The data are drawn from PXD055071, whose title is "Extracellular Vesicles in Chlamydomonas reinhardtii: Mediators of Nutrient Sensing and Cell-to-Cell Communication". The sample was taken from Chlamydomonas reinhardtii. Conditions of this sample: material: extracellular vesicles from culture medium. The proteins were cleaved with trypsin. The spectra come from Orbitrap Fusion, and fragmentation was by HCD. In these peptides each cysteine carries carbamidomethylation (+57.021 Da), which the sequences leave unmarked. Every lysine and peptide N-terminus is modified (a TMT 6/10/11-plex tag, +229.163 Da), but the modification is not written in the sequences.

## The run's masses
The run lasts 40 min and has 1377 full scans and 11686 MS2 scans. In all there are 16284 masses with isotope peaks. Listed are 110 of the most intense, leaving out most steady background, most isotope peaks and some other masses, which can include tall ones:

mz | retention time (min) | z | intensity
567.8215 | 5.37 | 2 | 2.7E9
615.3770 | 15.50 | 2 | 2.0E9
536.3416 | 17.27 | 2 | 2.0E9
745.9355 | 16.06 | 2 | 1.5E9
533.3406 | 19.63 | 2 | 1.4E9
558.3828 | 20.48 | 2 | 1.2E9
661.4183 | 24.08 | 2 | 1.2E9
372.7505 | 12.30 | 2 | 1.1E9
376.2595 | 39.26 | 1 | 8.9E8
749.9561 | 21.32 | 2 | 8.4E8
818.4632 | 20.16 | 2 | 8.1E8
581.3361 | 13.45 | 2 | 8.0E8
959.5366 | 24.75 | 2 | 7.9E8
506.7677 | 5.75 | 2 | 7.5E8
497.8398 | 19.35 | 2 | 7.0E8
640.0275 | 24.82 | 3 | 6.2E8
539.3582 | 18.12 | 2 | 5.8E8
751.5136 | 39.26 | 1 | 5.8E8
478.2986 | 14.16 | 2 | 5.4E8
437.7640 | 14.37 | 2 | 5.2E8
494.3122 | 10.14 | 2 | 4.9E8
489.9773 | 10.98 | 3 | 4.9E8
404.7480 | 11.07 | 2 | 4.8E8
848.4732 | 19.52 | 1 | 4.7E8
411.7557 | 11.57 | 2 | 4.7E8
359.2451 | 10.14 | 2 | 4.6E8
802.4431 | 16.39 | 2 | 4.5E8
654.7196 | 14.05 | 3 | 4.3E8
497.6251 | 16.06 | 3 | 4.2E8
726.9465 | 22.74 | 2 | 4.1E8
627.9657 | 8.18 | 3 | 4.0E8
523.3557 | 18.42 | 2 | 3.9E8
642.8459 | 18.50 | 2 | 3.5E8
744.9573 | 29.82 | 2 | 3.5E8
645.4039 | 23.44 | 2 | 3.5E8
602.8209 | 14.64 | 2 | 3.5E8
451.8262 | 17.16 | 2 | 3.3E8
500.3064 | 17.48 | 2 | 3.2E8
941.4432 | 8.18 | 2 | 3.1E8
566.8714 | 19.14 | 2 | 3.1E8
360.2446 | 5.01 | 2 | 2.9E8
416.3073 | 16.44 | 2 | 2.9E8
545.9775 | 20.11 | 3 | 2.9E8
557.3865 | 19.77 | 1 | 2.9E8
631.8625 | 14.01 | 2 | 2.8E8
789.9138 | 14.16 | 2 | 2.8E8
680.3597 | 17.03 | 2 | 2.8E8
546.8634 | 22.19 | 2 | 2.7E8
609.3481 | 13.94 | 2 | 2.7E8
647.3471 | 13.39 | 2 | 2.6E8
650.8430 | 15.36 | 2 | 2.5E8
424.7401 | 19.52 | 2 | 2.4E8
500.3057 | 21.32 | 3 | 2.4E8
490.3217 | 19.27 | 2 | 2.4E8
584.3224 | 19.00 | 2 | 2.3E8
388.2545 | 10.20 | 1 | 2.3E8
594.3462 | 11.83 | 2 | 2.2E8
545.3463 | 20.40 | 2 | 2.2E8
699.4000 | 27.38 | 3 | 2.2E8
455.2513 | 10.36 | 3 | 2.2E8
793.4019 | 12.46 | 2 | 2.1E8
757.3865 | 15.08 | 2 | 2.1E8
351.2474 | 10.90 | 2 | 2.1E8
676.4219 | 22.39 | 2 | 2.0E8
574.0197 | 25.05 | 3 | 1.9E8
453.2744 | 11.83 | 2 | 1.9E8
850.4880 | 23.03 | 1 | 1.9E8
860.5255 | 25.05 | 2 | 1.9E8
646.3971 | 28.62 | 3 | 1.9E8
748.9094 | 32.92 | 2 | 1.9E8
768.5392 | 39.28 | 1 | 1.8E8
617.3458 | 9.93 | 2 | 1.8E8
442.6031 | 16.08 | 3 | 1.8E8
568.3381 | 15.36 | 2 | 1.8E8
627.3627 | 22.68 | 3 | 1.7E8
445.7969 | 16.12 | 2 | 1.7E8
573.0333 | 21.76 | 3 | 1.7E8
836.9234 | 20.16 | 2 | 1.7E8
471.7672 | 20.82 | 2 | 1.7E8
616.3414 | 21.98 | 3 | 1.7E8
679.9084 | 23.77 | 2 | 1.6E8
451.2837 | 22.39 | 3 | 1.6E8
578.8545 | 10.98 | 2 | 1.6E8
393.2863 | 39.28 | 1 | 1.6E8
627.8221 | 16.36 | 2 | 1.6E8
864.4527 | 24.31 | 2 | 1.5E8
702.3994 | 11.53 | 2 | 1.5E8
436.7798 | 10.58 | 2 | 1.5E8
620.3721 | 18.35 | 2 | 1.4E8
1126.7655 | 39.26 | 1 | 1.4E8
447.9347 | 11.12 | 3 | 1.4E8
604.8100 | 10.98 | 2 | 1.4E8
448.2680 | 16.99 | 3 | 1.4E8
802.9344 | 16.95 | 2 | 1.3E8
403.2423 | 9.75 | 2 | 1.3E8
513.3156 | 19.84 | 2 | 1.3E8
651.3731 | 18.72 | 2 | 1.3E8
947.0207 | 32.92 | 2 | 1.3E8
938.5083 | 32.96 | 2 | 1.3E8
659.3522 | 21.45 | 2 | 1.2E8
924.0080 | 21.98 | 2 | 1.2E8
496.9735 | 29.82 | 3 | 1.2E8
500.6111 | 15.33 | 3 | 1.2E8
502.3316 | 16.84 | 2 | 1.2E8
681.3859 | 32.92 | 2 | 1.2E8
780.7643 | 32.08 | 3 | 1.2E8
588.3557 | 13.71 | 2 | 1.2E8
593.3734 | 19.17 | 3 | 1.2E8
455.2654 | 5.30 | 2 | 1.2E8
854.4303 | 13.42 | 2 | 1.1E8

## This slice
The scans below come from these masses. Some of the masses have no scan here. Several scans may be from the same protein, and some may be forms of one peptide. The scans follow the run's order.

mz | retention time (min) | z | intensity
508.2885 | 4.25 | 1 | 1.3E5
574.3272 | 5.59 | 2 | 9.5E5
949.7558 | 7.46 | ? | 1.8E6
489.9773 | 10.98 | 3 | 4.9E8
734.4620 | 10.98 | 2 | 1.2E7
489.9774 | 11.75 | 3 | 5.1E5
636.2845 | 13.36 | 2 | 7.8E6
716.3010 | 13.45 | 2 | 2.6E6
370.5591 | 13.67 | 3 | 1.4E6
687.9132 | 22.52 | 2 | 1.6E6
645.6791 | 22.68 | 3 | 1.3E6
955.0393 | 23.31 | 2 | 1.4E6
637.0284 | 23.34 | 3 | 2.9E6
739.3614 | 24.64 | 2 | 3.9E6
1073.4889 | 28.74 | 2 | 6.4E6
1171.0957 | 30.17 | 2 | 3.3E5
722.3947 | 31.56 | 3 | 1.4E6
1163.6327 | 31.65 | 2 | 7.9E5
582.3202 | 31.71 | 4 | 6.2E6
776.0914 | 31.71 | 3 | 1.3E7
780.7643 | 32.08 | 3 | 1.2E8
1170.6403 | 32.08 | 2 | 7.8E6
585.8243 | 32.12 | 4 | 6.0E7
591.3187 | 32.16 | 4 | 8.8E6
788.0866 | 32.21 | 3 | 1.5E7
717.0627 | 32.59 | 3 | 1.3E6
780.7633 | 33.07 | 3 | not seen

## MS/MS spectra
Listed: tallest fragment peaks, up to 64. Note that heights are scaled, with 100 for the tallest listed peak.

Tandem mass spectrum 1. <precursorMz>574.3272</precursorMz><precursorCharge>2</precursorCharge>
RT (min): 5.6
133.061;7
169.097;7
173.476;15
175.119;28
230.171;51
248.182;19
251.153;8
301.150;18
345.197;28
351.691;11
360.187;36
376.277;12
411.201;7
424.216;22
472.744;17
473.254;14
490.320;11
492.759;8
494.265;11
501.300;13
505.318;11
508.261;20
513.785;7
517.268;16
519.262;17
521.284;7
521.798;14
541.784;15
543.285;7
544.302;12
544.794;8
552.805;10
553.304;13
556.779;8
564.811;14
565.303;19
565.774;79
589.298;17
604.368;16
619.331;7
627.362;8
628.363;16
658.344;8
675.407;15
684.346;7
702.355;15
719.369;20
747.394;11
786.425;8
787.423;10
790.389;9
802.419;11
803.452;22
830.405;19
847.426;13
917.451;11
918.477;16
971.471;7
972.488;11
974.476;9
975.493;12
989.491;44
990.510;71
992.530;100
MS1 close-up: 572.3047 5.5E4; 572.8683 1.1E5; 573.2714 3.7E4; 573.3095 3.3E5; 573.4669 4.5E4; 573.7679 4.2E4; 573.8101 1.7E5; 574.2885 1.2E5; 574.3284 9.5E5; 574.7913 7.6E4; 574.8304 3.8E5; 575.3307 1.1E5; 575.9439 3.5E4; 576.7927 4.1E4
Candidate peptides:
1) DQANGGK: high
From: Pherophorin-C2 protein (Q3HTK5)
Assigned peaks:
  376.277 y1
  490.320 y3
  604.368 y4
  675.407 y5
  803.452 y6
  345.197 b1
  473.254 b2
  544.302 b3
  658.344 b4
  786.425 y6-NH3
  230.171 intact tag

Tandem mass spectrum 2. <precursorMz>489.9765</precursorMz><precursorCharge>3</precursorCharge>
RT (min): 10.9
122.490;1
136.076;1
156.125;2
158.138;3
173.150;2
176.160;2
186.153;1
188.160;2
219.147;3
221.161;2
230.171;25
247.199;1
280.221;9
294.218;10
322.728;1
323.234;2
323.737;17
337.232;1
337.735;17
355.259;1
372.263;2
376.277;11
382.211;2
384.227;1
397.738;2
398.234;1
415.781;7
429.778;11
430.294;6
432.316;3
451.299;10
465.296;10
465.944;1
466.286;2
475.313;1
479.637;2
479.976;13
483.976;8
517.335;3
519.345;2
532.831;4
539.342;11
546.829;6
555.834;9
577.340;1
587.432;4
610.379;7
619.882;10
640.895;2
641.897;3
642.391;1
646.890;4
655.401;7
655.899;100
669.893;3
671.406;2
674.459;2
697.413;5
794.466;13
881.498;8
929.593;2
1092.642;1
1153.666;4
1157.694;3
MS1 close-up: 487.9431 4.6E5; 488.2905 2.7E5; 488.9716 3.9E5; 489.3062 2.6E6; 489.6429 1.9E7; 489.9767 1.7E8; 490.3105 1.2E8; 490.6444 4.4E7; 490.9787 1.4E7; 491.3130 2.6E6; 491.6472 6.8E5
Candidate peptides:
1) KSPSAYK: very high
From: Pherophorin-C2 protein (Q3HTK5)
Assigned peaks:
  376.277 y1
  539.342 y2
  610.379 y3
  697.413 y4
  794.466 y5
  397.738 y5++
  881.498 y6
  587.432 b1
  294.218 b1++
  674.459 b2
  337.735 b2++
  429.778 b4++
  929.593 b5
  465.296 b5++
  1092.642 b6
  546.829 b6++
  483.976 parent-H2O+++
  136.076 immonium Y
  230.171 intact tag

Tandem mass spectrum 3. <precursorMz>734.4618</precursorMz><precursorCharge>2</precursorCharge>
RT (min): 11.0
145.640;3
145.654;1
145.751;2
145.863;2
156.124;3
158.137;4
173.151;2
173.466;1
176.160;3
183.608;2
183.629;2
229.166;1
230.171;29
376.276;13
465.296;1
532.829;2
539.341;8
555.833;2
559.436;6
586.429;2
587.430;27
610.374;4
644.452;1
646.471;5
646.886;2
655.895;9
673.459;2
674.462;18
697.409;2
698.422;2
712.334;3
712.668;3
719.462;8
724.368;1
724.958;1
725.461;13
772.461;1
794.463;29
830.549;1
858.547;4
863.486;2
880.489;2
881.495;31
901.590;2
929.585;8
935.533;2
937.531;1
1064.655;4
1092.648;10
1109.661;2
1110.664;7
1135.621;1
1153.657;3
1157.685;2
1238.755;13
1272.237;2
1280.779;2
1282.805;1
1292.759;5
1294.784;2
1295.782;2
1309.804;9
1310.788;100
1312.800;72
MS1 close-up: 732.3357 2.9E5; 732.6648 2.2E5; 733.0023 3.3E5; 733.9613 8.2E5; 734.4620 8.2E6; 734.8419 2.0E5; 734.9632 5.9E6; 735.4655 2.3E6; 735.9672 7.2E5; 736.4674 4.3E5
Same neutral mass as scan 2, at another charge and at about the same time. Shared peaks include that scan's b5++, b6, y1, y2, y3, y4, y5 and y6.
Candidate peptides:
1) KSPSAYK: very high
From: Pherophorin-C2 protein (Q3HTK5)
Assigned peaks:
  376.276 y1
  539.341 y2
  610.374 y3
  697.409 y4
  794.463 y5
  881.495 y6
  587.430 b1
  674.462 b2
  858.547 b4
  929.585 b5
  465.296 b5++
  1092.648 b6
  863.486 y6-H2O
  559.436 a1
  646.471 a2
  830.549 a4
  901.590 a5
  1064.655 a6
  725.461 parent-H2O++
  230.171 intact tag

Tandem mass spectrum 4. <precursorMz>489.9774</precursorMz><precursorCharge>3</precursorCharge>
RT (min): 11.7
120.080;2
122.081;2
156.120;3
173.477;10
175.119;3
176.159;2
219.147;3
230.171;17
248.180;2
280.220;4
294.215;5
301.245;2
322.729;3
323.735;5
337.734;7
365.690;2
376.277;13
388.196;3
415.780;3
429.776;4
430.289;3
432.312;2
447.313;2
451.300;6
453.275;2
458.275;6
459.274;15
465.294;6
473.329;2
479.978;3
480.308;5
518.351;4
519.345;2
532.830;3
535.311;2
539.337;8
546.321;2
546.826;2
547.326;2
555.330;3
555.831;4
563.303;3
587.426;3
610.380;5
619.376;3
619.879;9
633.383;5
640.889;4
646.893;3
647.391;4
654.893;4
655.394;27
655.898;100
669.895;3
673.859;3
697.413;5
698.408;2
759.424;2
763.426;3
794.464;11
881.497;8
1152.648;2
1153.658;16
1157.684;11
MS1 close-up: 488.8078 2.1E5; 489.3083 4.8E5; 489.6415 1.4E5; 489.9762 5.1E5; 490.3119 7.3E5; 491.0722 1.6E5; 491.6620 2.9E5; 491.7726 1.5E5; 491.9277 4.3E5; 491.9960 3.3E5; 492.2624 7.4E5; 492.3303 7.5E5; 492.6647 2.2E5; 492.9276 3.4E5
Same neutral mass as scan 3, at another charge. The peaks in common include scan 3's b1, b5++, y1, y2, y3, y4, y5 and y6.
Candidate peptides:
1) KSPSAYK: very high
From: Pherophorin-C2 protein (Q3HTK5)
Assigned peaks:
  376.277 y1
  539.337 y2
  610.380 y3
  697.413 y4
  794.464 y5
  881.497 y6
  587.426 b1
  294.215 b1++
  337.734 b2++
  429.776 b4++
  465.294 b5++
  546.826 b6++
  230.171 intact tag
  547.326 b6++ isotope

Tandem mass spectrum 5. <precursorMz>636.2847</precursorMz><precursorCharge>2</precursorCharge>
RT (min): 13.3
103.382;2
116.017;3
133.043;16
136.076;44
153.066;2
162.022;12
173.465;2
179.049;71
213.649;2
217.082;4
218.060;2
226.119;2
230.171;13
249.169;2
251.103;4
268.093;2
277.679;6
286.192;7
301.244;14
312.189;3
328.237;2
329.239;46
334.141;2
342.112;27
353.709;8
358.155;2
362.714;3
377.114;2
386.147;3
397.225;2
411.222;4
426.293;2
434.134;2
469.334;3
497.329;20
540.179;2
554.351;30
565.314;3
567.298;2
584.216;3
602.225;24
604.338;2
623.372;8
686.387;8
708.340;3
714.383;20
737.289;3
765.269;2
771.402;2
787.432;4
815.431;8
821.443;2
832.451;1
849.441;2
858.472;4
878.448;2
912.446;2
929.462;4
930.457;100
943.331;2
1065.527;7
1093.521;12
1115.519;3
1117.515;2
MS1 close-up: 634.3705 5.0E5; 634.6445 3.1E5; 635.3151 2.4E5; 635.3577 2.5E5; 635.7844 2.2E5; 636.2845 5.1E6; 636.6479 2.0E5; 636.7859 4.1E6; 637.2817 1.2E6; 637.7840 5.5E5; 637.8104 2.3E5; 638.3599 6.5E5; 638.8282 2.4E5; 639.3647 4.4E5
Candidate peptides:
1) VPAGCTDYC: very high
From: Pherophorin-C2 protein (Q3HTK5)
Assigned peaks:
  179.049 y1
  342.112 y2
  943.331 y8
  329.239 b1
  426.293 b2
  497.329 b3
  554.351 b4
  714.383 b5
  815.431 b6
  930.457 b7
  1093.521 b8
  540.179 y4-H2O
  912.446 b7-H2O
  301.244 a1
  469.334 a3
  686.387 a5
  787.432 a6
  1065.527 a8
  217.082 int TD
  218.060 int GC
  226.119 int PAG
  377.114 int CTD
  386.147 int PAGC
  434.134 int GCTD
  602.225 int PAGCTD
  133.043 immonium C(cam)
  136.076 immonium Y
  230.171 intact tag

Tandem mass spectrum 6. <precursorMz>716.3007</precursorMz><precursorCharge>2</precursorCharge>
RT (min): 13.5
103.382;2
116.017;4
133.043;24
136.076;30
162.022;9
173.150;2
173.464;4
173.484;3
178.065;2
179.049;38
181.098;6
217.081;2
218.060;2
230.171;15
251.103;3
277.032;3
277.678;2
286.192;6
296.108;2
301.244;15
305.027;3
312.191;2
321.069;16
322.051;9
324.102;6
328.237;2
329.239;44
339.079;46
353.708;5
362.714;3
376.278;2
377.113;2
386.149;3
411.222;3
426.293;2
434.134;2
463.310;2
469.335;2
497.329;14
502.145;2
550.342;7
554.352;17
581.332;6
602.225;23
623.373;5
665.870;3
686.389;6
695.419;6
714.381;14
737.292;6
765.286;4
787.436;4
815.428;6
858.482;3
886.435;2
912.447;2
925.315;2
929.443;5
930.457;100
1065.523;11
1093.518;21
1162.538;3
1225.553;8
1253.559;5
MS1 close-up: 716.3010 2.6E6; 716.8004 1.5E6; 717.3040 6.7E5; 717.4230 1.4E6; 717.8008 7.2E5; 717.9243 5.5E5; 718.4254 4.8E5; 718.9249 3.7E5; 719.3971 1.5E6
Relative to scan 5, the neutral mass is about 160.03 Da heavier. Recurring here: that scan's b2, b3, b4, b5, b6, b7, b8 and y1. Moved by the same mass: that scan's y2 to 502.145 (y3 here).
Candidate peptides:
1) VPAGCTDYCC: very high
From: Pherophorin-C2 protein (Q3HTK5)
Assigned peaks:
  179.049 y1
  339.079 y2
  502.145 y3
  329.239 b1
  426.293 b2
  497.329 b3
  554.352 b4
  714.381 b5
  815.428 b6
  930.457 b7
  1093.518 b8
  1253.559 b9
  321.069 y2-H2O
  912.447 b7-H2O
  301.244 a1
  469.335 a3
  686.389 a5
  787.436 a6
  1065.523 a8
  1225.553 a9
  217.081 int TD
  218.060 int GC
  296.108 int YC-CO
  324.102 int YC
  377.113 int CTD
  386.149 int PAGC
  434.134 int GCTD
  602.225 int PAGCTD
  133.043 immonium C(cam)
  136.076 immonium Y
  230.171 intact tag

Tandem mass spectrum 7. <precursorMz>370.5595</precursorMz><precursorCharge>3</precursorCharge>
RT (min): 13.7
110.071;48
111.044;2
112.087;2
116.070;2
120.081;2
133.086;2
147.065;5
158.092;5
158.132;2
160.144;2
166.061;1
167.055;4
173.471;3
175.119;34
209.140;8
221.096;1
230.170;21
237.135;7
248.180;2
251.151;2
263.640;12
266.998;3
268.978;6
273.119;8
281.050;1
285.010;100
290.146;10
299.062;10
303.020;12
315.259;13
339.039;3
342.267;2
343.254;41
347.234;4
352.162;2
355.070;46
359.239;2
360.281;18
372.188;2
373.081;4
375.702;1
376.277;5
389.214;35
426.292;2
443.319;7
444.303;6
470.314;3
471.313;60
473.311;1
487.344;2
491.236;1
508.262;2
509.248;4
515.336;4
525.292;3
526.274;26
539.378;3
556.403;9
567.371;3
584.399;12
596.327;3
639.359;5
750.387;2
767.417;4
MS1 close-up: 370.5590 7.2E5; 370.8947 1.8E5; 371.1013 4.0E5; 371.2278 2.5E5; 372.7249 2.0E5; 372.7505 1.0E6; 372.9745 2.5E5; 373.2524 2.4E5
Candidate peptides:
1) IQIHVDR: very high
From: Purple acid phosphatase (CHLRE_11g468500v5, A0A2K3D861)
Assigned peaks:
  175.119 y1
  290.146 y2
  389.214 y3
  526.274 y4
  263.640 y4++
  639.359 y5
  767.417 y6
  343.254 b1
  471.313 b2
  584.399 b3
  158.092 y1-NH3
  273.119 y2-NH3
  372.188 y3-NH3
  508.262 y4-H2O
  509.248 y4-NH3
  750.387 y6-NH3
  375.702 y6-NH3++
  567.371 b3-NH3
  315.259 a1
  443.319 a2
  556.403 a3
  209.140 int HV-CO
  237.135 int HV
  251.151 int IH
  352.162 int HVD
  110.071 immonium H
  112.087 immonium R-NH3
  230.170 intact tag

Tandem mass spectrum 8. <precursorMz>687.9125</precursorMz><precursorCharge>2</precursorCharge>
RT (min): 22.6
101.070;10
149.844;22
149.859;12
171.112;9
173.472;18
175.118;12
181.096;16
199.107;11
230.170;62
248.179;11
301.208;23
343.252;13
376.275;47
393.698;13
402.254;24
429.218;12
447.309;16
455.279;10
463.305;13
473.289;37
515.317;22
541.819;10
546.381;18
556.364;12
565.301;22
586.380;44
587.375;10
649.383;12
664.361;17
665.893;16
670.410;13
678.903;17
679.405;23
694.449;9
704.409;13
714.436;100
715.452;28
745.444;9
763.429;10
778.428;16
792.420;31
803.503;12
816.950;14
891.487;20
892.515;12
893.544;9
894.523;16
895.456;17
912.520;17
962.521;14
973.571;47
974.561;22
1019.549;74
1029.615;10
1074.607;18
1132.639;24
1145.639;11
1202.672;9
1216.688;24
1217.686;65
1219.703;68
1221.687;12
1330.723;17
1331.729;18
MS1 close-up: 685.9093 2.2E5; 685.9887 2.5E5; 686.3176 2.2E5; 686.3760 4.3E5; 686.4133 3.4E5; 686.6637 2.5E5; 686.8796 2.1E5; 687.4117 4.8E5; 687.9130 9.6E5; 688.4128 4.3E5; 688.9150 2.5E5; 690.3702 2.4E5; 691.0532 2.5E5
Candidate peptides:
1) ATPLNWSK: very high
From: Pherophorin-C2 protein (Q3HTK5)
Assigned peaks:
  376.275 y1
  463.305 y2
  649.383 y3
  763.429 y4
  973.571 y6
  1074.607 y7
  301.208 b1
  402.254 b2
  912.520 b6
  678.903 parent-H2O++
  679.405 parent-NH3++
  230.170 intact tag

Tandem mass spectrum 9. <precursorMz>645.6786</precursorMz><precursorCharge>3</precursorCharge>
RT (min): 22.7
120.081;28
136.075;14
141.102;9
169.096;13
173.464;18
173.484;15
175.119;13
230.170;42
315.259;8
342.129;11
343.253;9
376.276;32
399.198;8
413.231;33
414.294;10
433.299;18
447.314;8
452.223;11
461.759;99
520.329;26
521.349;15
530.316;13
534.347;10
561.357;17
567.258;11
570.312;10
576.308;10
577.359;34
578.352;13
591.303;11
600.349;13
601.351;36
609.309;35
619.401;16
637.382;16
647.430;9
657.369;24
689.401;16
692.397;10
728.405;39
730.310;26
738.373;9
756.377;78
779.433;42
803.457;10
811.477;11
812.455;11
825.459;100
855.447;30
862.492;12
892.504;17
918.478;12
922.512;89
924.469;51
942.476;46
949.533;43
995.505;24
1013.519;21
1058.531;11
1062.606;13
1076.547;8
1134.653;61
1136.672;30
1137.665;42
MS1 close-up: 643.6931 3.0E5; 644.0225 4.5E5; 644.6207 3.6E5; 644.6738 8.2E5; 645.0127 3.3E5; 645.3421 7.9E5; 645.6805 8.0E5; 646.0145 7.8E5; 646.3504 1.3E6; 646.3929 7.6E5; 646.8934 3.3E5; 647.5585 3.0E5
Candidate peptides:
1) EYSFVSAPPAGPAGTVR: very high
From: Purple acid phosphatase (CHLRE_11g468500v5, A0A2K3D861)
Assigned peaks:
  175.119 y1
  600.349 y6
  657.369 y7
  728.405 y8
  825.459 y9
  413.231 y9++
  922.512 y10
  461.759 y10++
  609.309 b3
  756.377 b4
  855.447 b5
  942.476 b6
  1013.519 b7
  591.303 b3-H2O
  738.373 b4-H2O
  924.469 b6-H2O
  995.505 b7-H2O
  141.102 int AP-CO
  169.096 int AP
  120.081 immonium F
  136.075 immonium Y
  230.170 intact tag

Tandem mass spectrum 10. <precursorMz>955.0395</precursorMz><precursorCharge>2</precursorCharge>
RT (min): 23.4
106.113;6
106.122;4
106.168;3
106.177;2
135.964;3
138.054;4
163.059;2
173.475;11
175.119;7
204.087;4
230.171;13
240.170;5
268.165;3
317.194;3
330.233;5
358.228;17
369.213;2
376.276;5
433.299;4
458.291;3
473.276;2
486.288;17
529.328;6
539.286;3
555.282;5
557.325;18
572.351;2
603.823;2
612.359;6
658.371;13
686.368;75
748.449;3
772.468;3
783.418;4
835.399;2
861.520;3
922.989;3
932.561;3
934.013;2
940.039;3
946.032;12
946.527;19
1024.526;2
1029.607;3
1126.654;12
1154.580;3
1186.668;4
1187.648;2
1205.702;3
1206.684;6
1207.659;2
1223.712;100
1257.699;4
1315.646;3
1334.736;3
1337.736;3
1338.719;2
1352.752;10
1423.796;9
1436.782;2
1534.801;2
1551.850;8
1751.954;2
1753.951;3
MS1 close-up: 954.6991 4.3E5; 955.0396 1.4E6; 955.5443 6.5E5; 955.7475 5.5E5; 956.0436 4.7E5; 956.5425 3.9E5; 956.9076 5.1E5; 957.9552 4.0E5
Candidate peptides:
1) QQAEPPGSISLVGVAAR: very high
From: Uncharacterized protein (CHLRE_10g432450v5, A0A2K3D9Y6)
Assigned peaks:
  175.119 y1
  317.194 y3
  572.351 y6
  772.468 y8
  1029.607 y11
  1126.654 y12
  1223.712 y13
  612.359 y13++
  1352.752 y14
  1423.796 y15
  1551.850 y16
  358.228 b1
  486.288 b2
  557.325 b3
  686.368 b4
  783.418 b5
  1024.526 b8
  1337.736 b11
  1436.782 b12
  1205.702 y13-H2O
  1206.684 y13-NH3
  1334.736 y14-H2O
  330.233 a1
  458.291 a2
  529.328 a3
  658.371 a4
  946.032 parent-H2O++
  946.527 parent-NH3++
  539.286 int PPGSIS
  230.171 intact tag

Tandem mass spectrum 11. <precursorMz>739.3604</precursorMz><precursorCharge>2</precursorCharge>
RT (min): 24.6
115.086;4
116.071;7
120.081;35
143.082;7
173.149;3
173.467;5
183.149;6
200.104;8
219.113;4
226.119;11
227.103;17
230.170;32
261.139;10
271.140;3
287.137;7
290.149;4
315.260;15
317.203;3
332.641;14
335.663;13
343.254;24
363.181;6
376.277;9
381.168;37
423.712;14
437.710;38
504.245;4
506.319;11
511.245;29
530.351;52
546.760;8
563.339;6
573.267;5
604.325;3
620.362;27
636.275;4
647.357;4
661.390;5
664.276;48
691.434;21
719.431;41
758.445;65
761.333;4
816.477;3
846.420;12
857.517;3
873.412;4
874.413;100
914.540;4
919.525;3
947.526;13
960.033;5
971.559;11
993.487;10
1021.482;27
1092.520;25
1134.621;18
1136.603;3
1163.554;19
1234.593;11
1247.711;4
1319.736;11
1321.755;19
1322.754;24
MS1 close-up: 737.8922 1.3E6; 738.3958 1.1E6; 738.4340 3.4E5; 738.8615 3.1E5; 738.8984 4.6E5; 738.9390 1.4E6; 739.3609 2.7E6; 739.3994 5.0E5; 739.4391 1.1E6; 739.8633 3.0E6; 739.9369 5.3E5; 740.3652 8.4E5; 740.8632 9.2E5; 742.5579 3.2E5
Candidate peptides:
1) NCCPLFAAAQP: very high
From: Pherophorin-C2 protein (Q3HTK5)
Assigned peaks:
  116.071 y1
  504.245 b2
  664.276 b3
  761.333 b4
  874.413 b5
  1021.482 b6
  1092.520 b7
  1163.554 b8
  1234.593 b9
  226.119 y2-H2O
  227.103 y2-NH3
  636.275 a3
  846.420 a5
  993.487 a6
  271.140 int AAQ
  290.149 int FAA
  120.081 immonium F
  230.170 intact tag
Apparently also in the isolation window: IYGGVPMPGK (2+), giving y1 376.277, b2 506.319, y3 530.351, b3 563.339, b4 620.362, y4 661.390, b5 719.431, y5 758.445, y6 857.517, y7 914.540, b7 947.526, y8 971.559, y9 1134.621

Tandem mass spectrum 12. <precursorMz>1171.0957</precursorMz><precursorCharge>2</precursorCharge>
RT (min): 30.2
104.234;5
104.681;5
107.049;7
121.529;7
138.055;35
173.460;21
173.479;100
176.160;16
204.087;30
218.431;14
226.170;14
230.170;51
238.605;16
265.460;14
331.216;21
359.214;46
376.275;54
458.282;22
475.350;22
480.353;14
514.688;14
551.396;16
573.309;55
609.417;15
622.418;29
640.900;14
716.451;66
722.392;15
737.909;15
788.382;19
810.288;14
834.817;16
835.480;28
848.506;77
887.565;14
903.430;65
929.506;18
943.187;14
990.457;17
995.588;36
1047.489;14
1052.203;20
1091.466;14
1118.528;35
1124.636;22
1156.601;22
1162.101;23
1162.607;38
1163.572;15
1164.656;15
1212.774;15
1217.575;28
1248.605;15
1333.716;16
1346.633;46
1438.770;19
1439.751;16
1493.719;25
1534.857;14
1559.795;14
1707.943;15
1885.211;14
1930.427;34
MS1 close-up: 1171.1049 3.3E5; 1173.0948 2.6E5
Candidate peptides:
1) EVDTNDSGAVEFPEFVK: high
From: EF-hand domain-containing protein (CHLRE_03g178350v5, A0A2K3DXK0)
Assigned peaks:
  376.275 y1
  475.350 y2
  622.418 y3
  848.506 y5
  995.588 y6
  1124.636 y7
  1438.770 y11
  359.214 b1
  458.282 b2
  573.309 b3
  903.430 b6
  990.457 b7
  1047.489 b8
  1118.528 b9
  1217.575 b10
  1346.633 b11
  1493.719 b12
  1333.716 y10-H2O
  331.216 a1
  1162.101 parent-H2O++
  1162.607 parent-NH3++
  230.170 intact tag

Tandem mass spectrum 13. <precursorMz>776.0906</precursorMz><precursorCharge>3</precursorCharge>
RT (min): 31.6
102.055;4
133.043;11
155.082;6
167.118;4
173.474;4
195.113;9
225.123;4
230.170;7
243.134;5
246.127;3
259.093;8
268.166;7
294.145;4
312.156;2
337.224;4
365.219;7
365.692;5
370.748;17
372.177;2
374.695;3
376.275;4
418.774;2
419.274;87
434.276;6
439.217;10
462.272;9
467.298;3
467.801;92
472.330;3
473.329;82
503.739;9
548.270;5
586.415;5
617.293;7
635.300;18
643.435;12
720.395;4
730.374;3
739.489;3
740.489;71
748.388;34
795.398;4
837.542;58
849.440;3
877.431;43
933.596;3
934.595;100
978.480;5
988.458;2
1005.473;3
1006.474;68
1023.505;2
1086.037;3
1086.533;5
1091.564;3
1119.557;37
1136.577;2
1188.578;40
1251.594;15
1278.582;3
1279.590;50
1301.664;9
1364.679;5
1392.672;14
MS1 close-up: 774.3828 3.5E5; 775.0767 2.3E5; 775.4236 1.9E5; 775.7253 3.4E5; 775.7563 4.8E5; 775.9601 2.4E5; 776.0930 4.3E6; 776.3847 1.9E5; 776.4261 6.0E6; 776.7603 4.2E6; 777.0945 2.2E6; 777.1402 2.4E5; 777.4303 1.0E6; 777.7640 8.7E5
Candidate peptides:
1) GCTSLEELCIPPPGLPK: very high
From: a variant or close relative of Pherophorin-C2 protein (Q3HTK5)
Assigned peaks:
  376.275 y1
  473.329 y2
  586.415 y3
  643.435 y4
  740.489 y5
  370.748 y5++
  837.542 y6
  419.274 y6++
  934.595 y7
  467.801 y7++
  548.270 b3
  635.300 b4
  748.388 b5
  877.431 b6
  1006.474 b7
  1119.557 b8
  1279.590 b9
  1392.672 b10
  617.293 b4-H2O
  730.374 b5-H2O
  988.458 b7-H2O
  720.395 a5
  849.440 a6
  978.480 a7
  1091.564 a8
  1251.594 a9
  1364.679 a10
  155.082 int PG
  167.118 int PP-CO
  195.113 int PP
  225.123 int LE-H2O
  243.134 int LE
  259.093 int EE
  268.166 int PGL
  365.219 int PPGL
  372.177 int LEE
  462.272 int PPPGL
  102.055 immonium E
  133.043 immonium C(cam)
  230.170 intact tag

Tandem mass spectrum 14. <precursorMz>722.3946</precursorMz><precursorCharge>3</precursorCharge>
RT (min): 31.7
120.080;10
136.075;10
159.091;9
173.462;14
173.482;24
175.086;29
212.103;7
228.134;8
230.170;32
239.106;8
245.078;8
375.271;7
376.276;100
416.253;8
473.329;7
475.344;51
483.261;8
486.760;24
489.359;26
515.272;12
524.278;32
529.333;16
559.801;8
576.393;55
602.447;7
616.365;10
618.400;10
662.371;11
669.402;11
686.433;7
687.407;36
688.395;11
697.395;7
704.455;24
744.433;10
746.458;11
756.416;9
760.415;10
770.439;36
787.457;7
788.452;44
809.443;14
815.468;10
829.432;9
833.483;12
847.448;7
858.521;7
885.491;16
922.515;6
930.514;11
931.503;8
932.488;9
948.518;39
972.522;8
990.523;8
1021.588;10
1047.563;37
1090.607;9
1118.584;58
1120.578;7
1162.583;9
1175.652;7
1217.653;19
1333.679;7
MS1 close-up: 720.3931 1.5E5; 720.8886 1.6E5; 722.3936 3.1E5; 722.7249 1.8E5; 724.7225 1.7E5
Candidate peptides:
1) WLSATW(+15.99)GAVDEQTVK: high
From: Pherophorin-C2 protein (Q3HTK5)
Assigned peaks:
  376.276 y1
  475.344 y2
  576.393 y3
  704.455 y4
  833.483 y5
  948.518 y6
  1175.652 y9
  416.253 b1
  529.333 b2
  616.365 b3
  687.407 b4
  788.452 b5
  990.523 b6
  1047.563 b7
  1118.584 b8
  1217.653 b9
  686.433 y4-H2O
  930.514 y6-H2O
  931.503 y6-NH3
  669.402 b4-H2O
  770.439 b5-H2O
  972.522 b6-H2O
  228.134 int GAV
  245.078 int DE
  159.091 immonium W
  230.170 intact tag

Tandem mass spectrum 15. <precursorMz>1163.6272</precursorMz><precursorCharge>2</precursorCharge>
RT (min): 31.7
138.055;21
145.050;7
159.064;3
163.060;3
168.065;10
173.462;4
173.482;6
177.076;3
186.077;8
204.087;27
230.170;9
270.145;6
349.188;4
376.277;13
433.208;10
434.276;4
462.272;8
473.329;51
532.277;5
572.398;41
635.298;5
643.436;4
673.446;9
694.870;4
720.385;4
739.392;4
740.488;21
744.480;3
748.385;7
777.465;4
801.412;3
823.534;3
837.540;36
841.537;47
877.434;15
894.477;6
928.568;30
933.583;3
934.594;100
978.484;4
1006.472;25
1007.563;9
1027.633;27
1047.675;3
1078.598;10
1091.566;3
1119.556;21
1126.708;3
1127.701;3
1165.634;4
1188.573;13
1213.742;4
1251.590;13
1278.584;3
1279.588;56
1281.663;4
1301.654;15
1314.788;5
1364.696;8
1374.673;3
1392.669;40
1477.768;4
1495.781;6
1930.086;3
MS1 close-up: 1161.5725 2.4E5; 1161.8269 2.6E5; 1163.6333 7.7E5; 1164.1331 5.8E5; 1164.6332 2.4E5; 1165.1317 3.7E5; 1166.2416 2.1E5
The same neutral mass as scan 13, in a different charge state and at about the same time. Shared peaks include scan 13's b9, b10, y1, y2, y4, y5, y6 and y7.
Candidate peptides:
1) GCTSLEELCIPPPGLPK: very high
From: a variant or close relative of Pherophorin-C2 protein (Q3HTK5)
Assigned peaks:
  376.277 y1
  473.329 y2
  643.436 y4
  740.488 y5
  837.540 y6
  934.594 y7
  1047.675 y8
  635.298 b4
  748.385 b5
  877.434 b6
  1006.472 b7
  1119.556 b8
  1279.588 b9
  1392.669 b10
  978.484 a7
  1091.566 a8
  1251.590 a9
  349.188 int PPPG
  462.272 int PPPGL
  230.170 intact tag

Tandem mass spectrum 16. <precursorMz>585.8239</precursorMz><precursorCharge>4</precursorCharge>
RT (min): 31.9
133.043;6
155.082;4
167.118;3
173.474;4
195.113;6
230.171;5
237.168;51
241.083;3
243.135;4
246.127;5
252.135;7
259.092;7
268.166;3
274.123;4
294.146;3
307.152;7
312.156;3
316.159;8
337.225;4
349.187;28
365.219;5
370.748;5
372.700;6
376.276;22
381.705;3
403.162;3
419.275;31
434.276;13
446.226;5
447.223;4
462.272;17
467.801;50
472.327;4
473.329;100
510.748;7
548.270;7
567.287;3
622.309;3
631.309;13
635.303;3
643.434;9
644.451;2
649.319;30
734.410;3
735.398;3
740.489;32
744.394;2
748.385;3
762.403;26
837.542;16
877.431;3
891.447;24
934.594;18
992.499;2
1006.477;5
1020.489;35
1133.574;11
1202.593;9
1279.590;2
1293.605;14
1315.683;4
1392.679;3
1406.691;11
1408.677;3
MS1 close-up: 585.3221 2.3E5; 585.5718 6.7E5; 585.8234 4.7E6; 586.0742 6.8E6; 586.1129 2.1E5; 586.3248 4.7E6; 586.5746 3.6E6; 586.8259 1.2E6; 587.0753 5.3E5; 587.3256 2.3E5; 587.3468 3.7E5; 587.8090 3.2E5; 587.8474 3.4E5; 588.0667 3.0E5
Candidate peptides:
1) GCTTLEELCIPPPGLPK: very high
From: Pherophorin-C2 protein (Q3HTK5)
Assigned peaks:
  376.276 y1
  473.329 y2
  237.168 y2++
  643.434 y4
  740.489 y5
  370.748 y5++
  837.542 y6
  419.275 y6++
  934.594 y7
  467.801 y7++
  447.223 b2
  548.270 b3
  649.319 b4
  762.403 b5
  891.447 b6
  1020.489 b7
  1133.574 b8
  1293.605 b9
  1406.691 b10
  631.309 b4-H2O
  744.394 b5-H2O
  734.410 a5
  992.499 a7
  155.082 int PG
  167.118 int PP-CO
  195.113 int PP
  241.083 int EE-H2O
  243.135 int LE
  246.127 int LC-CO
  252.135 int PPG
  259.092 int EE
  268.166 int PGL
  274.123 int LC
  349.187 int PPPG
  365.219 int PPGL
  403.162 int ELC
  462.272 int PPPGL
  133.043 immonium C(cam)
  230.171 intact tag

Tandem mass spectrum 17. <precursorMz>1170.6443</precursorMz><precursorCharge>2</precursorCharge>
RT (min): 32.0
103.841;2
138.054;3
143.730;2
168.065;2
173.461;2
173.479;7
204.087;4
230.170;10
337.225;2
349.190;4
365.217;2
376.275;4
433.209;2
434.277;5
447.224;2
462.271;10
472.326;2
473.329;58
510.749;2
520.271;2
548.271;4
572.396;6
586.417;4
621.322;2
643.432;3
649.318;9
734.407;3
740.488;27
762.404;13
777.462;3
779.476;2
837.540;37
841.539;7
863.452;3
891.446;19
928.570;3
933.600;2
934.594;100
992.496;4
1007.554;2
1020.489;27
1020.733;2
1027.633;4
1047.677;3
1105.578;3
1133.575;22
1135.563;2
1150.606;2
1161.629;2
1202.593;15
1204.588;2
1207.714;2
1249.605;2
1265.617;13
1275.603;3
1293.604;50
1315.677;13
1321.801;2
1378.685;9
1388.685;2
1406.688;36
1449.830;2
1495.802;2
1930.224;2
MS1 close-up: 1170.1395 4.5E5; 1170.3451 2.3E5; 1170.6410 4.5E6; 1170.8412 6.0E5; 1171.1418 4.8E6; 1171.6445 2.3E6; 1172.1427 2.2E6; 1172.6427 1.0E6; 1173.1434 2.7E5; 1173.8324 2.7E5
Same neutral mass as scan 16, in a different charge state and at about the same time. Shared peaks include scan 16's b9, b10, y1, y2, y4, y5, y6 and y7.
Candidate peptides:
1) GCTTLEELCIPPPGLPK: very high
From: Pherophorin-C2 protein (Q3HTK5)
Assigned peaks:
  376.275 y1
  473.329 y2
  586.417 y3
  643.432 y4
  740.488 y5
  837.540 y6
  934.594 y7
  1047.677 y8
  1207.714 y9
  1449.830 y11
  447.224 b2
  548.271 b3
  649.318 b4
  762.404 b5
  891.446 b6
  1020.489 b7
  1133.575 b8
  1293.604 b9
  1406.688 b10
  1275.603 b9-H2O
  1388.685 b10-H2O
  520.271 a3
  621.322 a4
  734.407 a5
  863.452 a6
  992.496 a7
  1105.578 a8
  1265.617 a9
  1378.685 a10
  1161.629 parent-H2O++
  349.190 int PPPG
  365.217 int PPGL
  462.271 int PPPGL
  230.170 intact tag

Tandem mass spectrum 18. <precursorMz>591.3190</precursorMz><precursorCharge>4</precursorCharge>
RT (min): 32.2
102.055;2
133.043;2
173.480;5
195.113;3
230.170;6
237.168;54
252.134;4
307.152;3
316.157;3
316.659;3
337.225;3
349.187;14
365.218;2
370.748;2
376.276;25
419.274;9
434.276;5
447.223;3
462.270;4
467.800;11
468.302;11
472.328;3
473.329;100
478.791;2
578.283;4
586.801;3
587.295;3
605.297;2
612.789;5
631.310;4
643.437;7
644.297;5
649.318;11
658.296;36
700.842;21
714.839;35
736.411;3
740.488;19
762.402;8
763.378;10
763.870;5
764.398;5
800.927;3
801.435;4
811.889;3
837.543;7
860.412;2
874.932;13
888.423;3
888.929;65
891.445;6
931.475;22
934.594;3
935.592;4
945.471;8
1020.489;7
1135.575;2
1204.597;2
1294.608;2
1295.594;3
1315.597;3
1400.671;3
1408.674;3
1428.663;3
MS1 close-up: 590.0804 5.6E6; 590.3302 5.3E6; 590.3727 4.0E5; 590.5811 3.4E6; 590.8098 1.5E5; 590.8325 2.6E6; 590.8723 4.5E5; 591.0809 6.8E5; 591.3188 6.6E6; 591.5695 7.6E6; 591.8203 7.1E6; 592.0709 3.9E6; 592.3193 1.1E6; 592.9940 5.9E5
Compared with scan 17, the neutral mass is about 21.97 Da heavier. Recurring here: that scan's b5, b6, y1, y2, y4, y5, y6 and y7. Shifted by that mass: that scan's b10 to 1428.663.
Candidate peptides:
1) GCTTLEELCIPPPGLPK and a sodium ion in place of a proton (+21.982 Da), position not fixed by the fragments: high
From: Pherophorin-C2 protein (Q3HTK5)
Assigned peaks:
  376.276 y1
  473.329 y2
  237.168 y2++
  643.437 y4
  740.488 y5
  370.748 y5++
  837.543 y6
  419.274 y6++
  934.594 y7
  467.800 y7++
  736.411 y11++
  800.927 y12++
  447.223 b2
  649.318 b4
  762.402 b5
  891.445 b6
  1428.663 b10
  631.310 b4-H2O
  1400.671 a10
  195.113 int PP
  252.134 int PPG
  349.187 int PPPG
  365.218 int PPGL
  462.270 int PPPGL
  102.055 immonium E
  133.043 immonium C(cam)
  230.170 intact tag
  468.302 y7++ isotope
  801.435 y12++ isotope

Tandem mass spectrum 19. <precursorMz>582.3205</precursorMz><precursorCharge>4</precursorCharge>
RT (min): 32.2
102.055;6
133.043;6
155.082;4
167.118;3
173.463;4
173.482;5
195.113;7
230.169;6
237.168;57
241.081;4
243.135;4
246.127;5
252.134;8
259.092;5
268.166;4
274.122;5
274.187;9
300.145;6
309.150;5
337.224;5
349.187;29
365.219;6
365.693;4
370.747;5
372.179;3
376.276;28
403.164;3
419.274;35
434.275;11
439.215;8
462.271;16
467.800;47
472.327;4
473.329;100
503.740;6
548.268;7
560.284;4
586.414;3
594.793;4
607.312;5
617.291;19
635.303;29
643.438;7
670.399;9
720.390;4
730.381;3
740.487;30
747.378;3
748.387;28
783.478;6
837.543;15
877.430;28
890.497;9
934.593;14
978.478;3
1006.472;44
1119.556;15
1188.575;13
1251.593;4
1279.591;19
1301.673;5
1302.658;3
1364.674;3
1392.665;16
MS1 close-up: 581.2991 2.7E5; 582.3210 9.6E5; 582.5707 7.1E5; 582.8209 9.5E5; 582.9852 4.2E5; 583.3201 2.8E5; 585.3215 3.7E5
The same neutral mass as scan 13, at another charge. Recurring here: scan 13's y3, y4, y5, y5++, y6, y6++, y7 and y7++.
Candidate peptides:
1) GCTSLEELCIPPPGLPK: very high
From: a variant or close relative of Pherophorin-C2 protein (Q3HTK5)
Assigned peaks:
  376.276 y1
  473.329 y2
  237.168 y2++
  586.414 y3
  643.438 y4
  740.487 y5
  370.747 y5++
  837.543 y6
  419.274 y6++
  934.593 y7
  467.800 y7++
  548.268 b3
  635.303 b4
  748.387 b5
  877.430 b6
  1006.472 b7
  1119.556 b8
  1279.591 b9
  1392.665 b10
  617.291 b4-H2O
  730.381 b5-H2O
  607.312 a4
  720.390 a5
  978.478 a7
  1251.593 a9
  1364.674 a10
  155.082 int PG
  167.118 int PP-CO
  195.113 int PP
  241.081 int EE-H2O
  243.135 int LE
  246.127 int LC-CO
  252.134 int PPG
  259.092 int EE
  268.166 int PGL
  274.122 int LC
  349.187 int PPPG
  365.219 int PPGL
  372.179 int LEE
  403.164 int ELC
  462.271 int PPPGL
  102.055 immonium E
  133.043 immonium C(cam)
  230.169 intact tag

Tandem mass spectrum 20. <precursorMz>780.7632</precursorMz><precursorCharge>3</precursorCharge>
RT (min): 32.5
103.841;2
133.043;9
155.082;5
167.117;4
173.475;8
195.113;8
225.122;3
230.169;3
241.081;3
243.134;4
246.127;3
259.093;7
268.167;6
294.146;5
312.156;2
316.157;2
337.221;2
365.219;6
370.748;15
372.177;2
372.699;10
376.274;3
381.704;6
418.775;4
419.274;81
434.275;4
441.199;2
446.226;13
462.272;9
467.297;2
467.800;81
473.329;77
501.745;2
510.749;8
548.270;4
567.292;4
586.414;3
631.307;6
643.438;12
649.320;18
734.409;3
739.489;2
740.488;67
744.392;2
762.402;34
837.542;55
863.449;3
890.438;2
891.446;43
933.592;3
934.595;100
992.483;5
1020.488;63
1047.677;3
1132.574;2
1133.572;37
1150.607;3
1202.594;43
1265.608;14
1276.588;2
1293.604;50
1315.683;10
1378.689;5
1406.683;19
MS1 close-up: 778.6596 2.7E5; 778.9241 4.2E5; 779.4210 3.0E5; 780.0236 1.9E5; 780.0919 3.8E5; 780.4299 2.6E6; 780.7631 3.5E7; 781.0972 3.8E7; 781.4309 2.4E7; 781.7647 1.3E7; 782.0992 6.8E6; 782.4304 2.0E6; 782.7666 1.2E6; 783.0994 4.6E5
Same neutral mass as scan 16, in a different charge state. The peaks in common include that scan's y2, y4, y5, y5++, y6, y6++, y7 and y7++.
Candidate peptides:
1) GCTTLEELCIPPPGLPK: very high
From: Pherophorin-C2 protein (Q3HTK5)
Assigned peaks:
  376.274 y1
  473.329 y2
  586.414 y3
  643.438 y4
  740.488 y5
  370.748 y5++
  837.542 y6
  419.274 y6++
  934.595 y7
  467.800 y7++
  1047.677 y8
  548.270 b3
  649.320 b4
  762.402 b5
  891.446 b6
  1020.488 b7
  1133.572 b8
  1293.604 b9
  1406.683 b10
  631.307 b4-H2O
  744.392 b5-H2O
  734.409 a5
  863.449 a6
  1265.608 a9
  1378.689 a10
  155.082 int PG
  167.117 int PP-CO
  195.113 int PP
  225.122 int LE-H2O
  241.081 int EE-H2O
  243.134 int LE
  259.093 int EE
  268.167 int PGL
  365.219 int PPGL
  372.177 int LEE
  462.272 int PPPGL
  133.043 immonium C(cam)
  230.169 intact tag

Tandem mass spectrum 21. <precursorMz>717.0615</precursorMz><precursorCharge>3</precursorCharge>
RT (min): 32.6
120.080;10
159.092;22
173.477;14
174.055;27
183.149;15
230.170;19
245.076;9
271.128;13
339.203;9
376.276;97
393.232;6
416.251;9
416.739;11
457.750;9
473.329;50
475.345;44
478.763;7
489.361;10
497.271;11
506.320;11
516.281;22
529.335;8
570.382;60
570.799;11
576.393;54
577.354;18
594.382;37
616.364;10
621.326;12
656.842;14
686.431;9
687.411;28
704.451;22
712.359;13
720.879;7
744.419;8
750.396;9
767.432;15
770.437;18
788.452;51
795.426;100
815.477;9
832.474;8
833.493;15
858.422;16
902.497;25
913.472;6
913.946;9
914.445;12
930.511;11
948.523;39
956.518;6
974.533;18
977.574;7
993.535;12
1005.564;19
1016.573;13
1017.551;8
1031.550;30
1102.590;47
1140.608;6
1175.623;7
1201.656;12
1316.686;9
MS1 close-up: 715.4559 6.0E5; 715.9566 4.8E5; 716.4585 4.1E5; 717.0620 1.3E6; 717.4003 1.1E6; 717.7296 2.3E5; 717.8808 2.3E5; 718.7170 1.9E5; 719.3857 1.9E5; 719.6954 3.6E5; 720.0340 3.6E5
Against scan 14, the neutral mass is about 16.00 Da lighter. The peaks in common include that scan's b3, b5, y1, y2, y3, y4, y5 and y6. Shifted by that mass: scan 14's b6 to 974.533, b7 to 1031.550, b8 to 1102.590, b9 to 1201.656.
Candidate peptides:
1) WLSATWGAVDEQTVK: very high
From: Pherophorin-C2 protein (Q3HTK5)
Assigned peaks:
  376.276 y1
  475.345 y2
  576.393 y3
  704.451 y4
  833.493 y5
  948.523 y6
  416.251 b1
  529.335 b2
  616.364 b3
  788.452 b5
  974.533 b6
  1031.550 b7
  1102.590 b8
  1201.656 b9
  1316.686 b10
  815.477 y5-H2O
  930.511 y6-H2O
  770.437 b5-H2O
  956.518 b6-H2O
  245.076 int DE
  159.092 immonium W
  230.170 intact tag

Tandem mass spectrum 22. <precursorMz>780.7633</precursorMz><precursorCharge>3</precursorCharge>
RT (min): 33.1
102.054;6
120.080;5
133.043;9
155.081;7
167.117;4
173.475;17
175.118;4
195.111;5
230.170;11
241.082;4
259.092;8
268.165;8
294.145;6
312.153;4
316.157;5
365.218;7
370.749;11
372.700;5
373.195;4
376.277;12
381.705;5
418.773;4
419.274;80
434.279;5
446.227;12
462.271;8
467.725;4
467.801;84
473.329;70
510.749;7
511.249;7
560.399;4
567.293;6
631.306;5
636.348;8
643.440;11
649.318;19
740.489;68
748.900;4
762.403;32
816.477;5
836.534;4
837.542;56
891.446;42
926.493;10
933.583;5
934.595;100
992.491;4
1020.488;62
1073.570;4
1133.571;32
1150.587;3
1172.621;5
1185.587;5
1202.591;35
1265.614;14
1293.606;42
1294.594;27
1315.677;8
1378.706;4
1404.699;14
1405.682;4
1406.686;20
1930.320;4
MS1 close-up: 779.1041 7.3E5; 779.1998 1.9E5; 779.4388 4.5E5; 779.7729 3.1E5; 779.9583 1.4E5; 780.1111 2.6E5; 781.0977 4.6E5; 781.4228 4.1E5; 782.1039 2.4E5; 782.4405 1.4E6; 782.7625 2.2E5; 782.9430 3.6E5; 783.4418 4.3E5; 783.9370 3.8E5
Same precursor as scan 20. Shared peaks include scan 20's y2, y4, y5, y5++, y6, y6++, y7 and y7++.
Candidate peptides:
1) GCTTLEELCIPPPGLPK: very high
From: Pherophorin-C2 protein (Q3HTK5)
Assigned peaks:
  376.277 y1
  473.329 y2
  643.440 y4
  740.489 y5
  370.749 y5++
  837.542 y6
  419.274 y6++
  934.595 y7
  467.801 y7++
  649.318 b4
  762.403 b5
  891.446 b6
  1020.488 b7
  1133.571 b8
  1293.606 b9
  1406.686 b10
  631.306 b4-H2O
  992.491 a7
  1265.614 a9
  155.081 int PG
  167.117 int PP-CO
  195.111 int PP
  241.082 int EE-H2O
  259.092 int EE
  268.165 int PGL
  365.218 int PPGL
  462.271 int PPPGL
  102.054 immonium E
  133.043 immonium C(cam)
  230.170 intact tag

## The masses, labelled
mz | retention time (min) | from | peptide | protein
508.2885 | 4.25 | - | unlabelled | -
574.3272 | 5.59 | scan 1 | DQANGGK | Pherophorin-C2 protein (Q3HTK5)
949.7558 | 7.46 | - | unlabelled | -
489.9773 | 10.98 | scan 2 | KSPSAYK | Pherophorin-C2 protein (Q3HTK5)
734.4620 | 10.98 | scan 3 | KSPSAYK | Pherophorin-C2 protein (Q3HTK5)
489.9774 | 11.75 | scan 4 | KSPSAYK | Pherophorin-C2 protein (Q3HTK5)
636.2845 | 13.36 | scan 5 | VPAGCTDYC | Pherophorin-C2 protein (Q3HTK5)
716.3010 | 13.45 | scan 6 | VPAGCTDYCC | Pherophorin-C2 protein (Q3HTK5)
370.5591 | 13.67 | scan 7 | IQIHVDR | Purple acid phosphatase (A0A2K3D861)
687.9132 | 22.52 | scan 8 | ATPLNWSK | Pherophorin-C2 protein (Q3HTK5)
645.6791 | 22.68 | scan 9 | EYSFVSAPPAGPAGTVR | Purple acid phosphatase (A0A2K3D861)
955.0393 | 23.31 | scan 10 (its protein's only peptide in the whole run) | QQAEPPGSISLVGVAAR | Uncharacterized protein (A0A2K3D9Y6) (rests on one peptide)
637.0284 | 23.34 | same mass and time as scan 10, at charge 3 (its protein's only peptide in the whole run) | QQAEPPGSISLVGVAAR | Uncharacterized protein (A0A2K3D9Y6) (rests on one peptide)
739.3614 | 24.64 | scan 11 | NCCPLFAAAQP | Pherophorin-C2 protein (Q3HTK5)
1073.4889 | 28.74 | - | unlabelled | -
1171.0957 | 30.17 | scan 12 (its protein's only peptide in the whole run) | EVDTNDSGAVEFPEFVK | EF-hand domain-containing protein (A0A2K3DXK0) (rests on one peptide)
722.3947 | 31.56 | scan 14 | WLSATW(+15.99)GAVDEQTVK | Pherophorin-C2 protein (Q3HTK5)
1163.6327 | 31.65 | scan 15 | GCTSLEELCIPPPGLPK | a variant or close relative of Pherophorin-C2 protein (Q3HTK5)
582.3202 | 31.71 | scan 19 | GCTSLEELCIPPPGLPK | a variant or close relative of Pherophorin-C2 protein (Q3HTK5)
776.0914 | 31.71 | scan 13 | GCTSLEELCIPPPGLPK | a variant or close relative of Pherophorin-C2 protein (Q3HTK5)
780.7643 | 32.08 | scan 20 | GCTTLEELCIPPPGLPK | Pherophorin-C2 protein (Q3HTK5)
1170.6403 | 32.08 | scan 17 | GCTTLEELCIPPPGLPK | Pherophorin-C2 protein (Q3HTK5)
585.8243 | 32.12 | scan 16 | GCTTLEELCIPPPGLPK | Pherophorin-C2 protein (Q3HTK5)
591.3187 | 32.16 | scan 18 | GCTTLEELCIPPPGLPK, carrying a sodium ion in place of a proton (+21.982 Da) at an undetermined site | Pherophorin-C2 protein (Q3HTK5)
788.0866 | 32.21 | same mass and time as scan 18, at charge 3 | GCTTLEELCIPPPGLPK with a sodium ion in place of a proton (+21.982 Da) (unlocalised) | Pherophorin-C2 protein (Q3HTK5)
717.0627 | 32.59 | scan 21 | WLSATWGAVDEQTVK | Pherophorin-C2 protein (Q3HTK5)
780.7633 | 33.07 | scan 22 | GCTTLEELCIPPPGLPK | Pherophorin-C2 protein (Q3HTK5)

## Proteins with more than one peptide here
- Scans 1, 2, 3, 4, 5, 6, 8, 11, 13, 14, 15, 16, 17, 18, 19, 20, 21 and 22: 9 peptides of Pherophorin-C2 protein (Q3HTK5) or of its close relatives.
- Scans 7 and 9: 2 peptides of Purple acid phosphatase (CHLRE_11g468500v5, A0A2K3D861). These scans cover residues 100-106 and 338-354 of its 691 residues.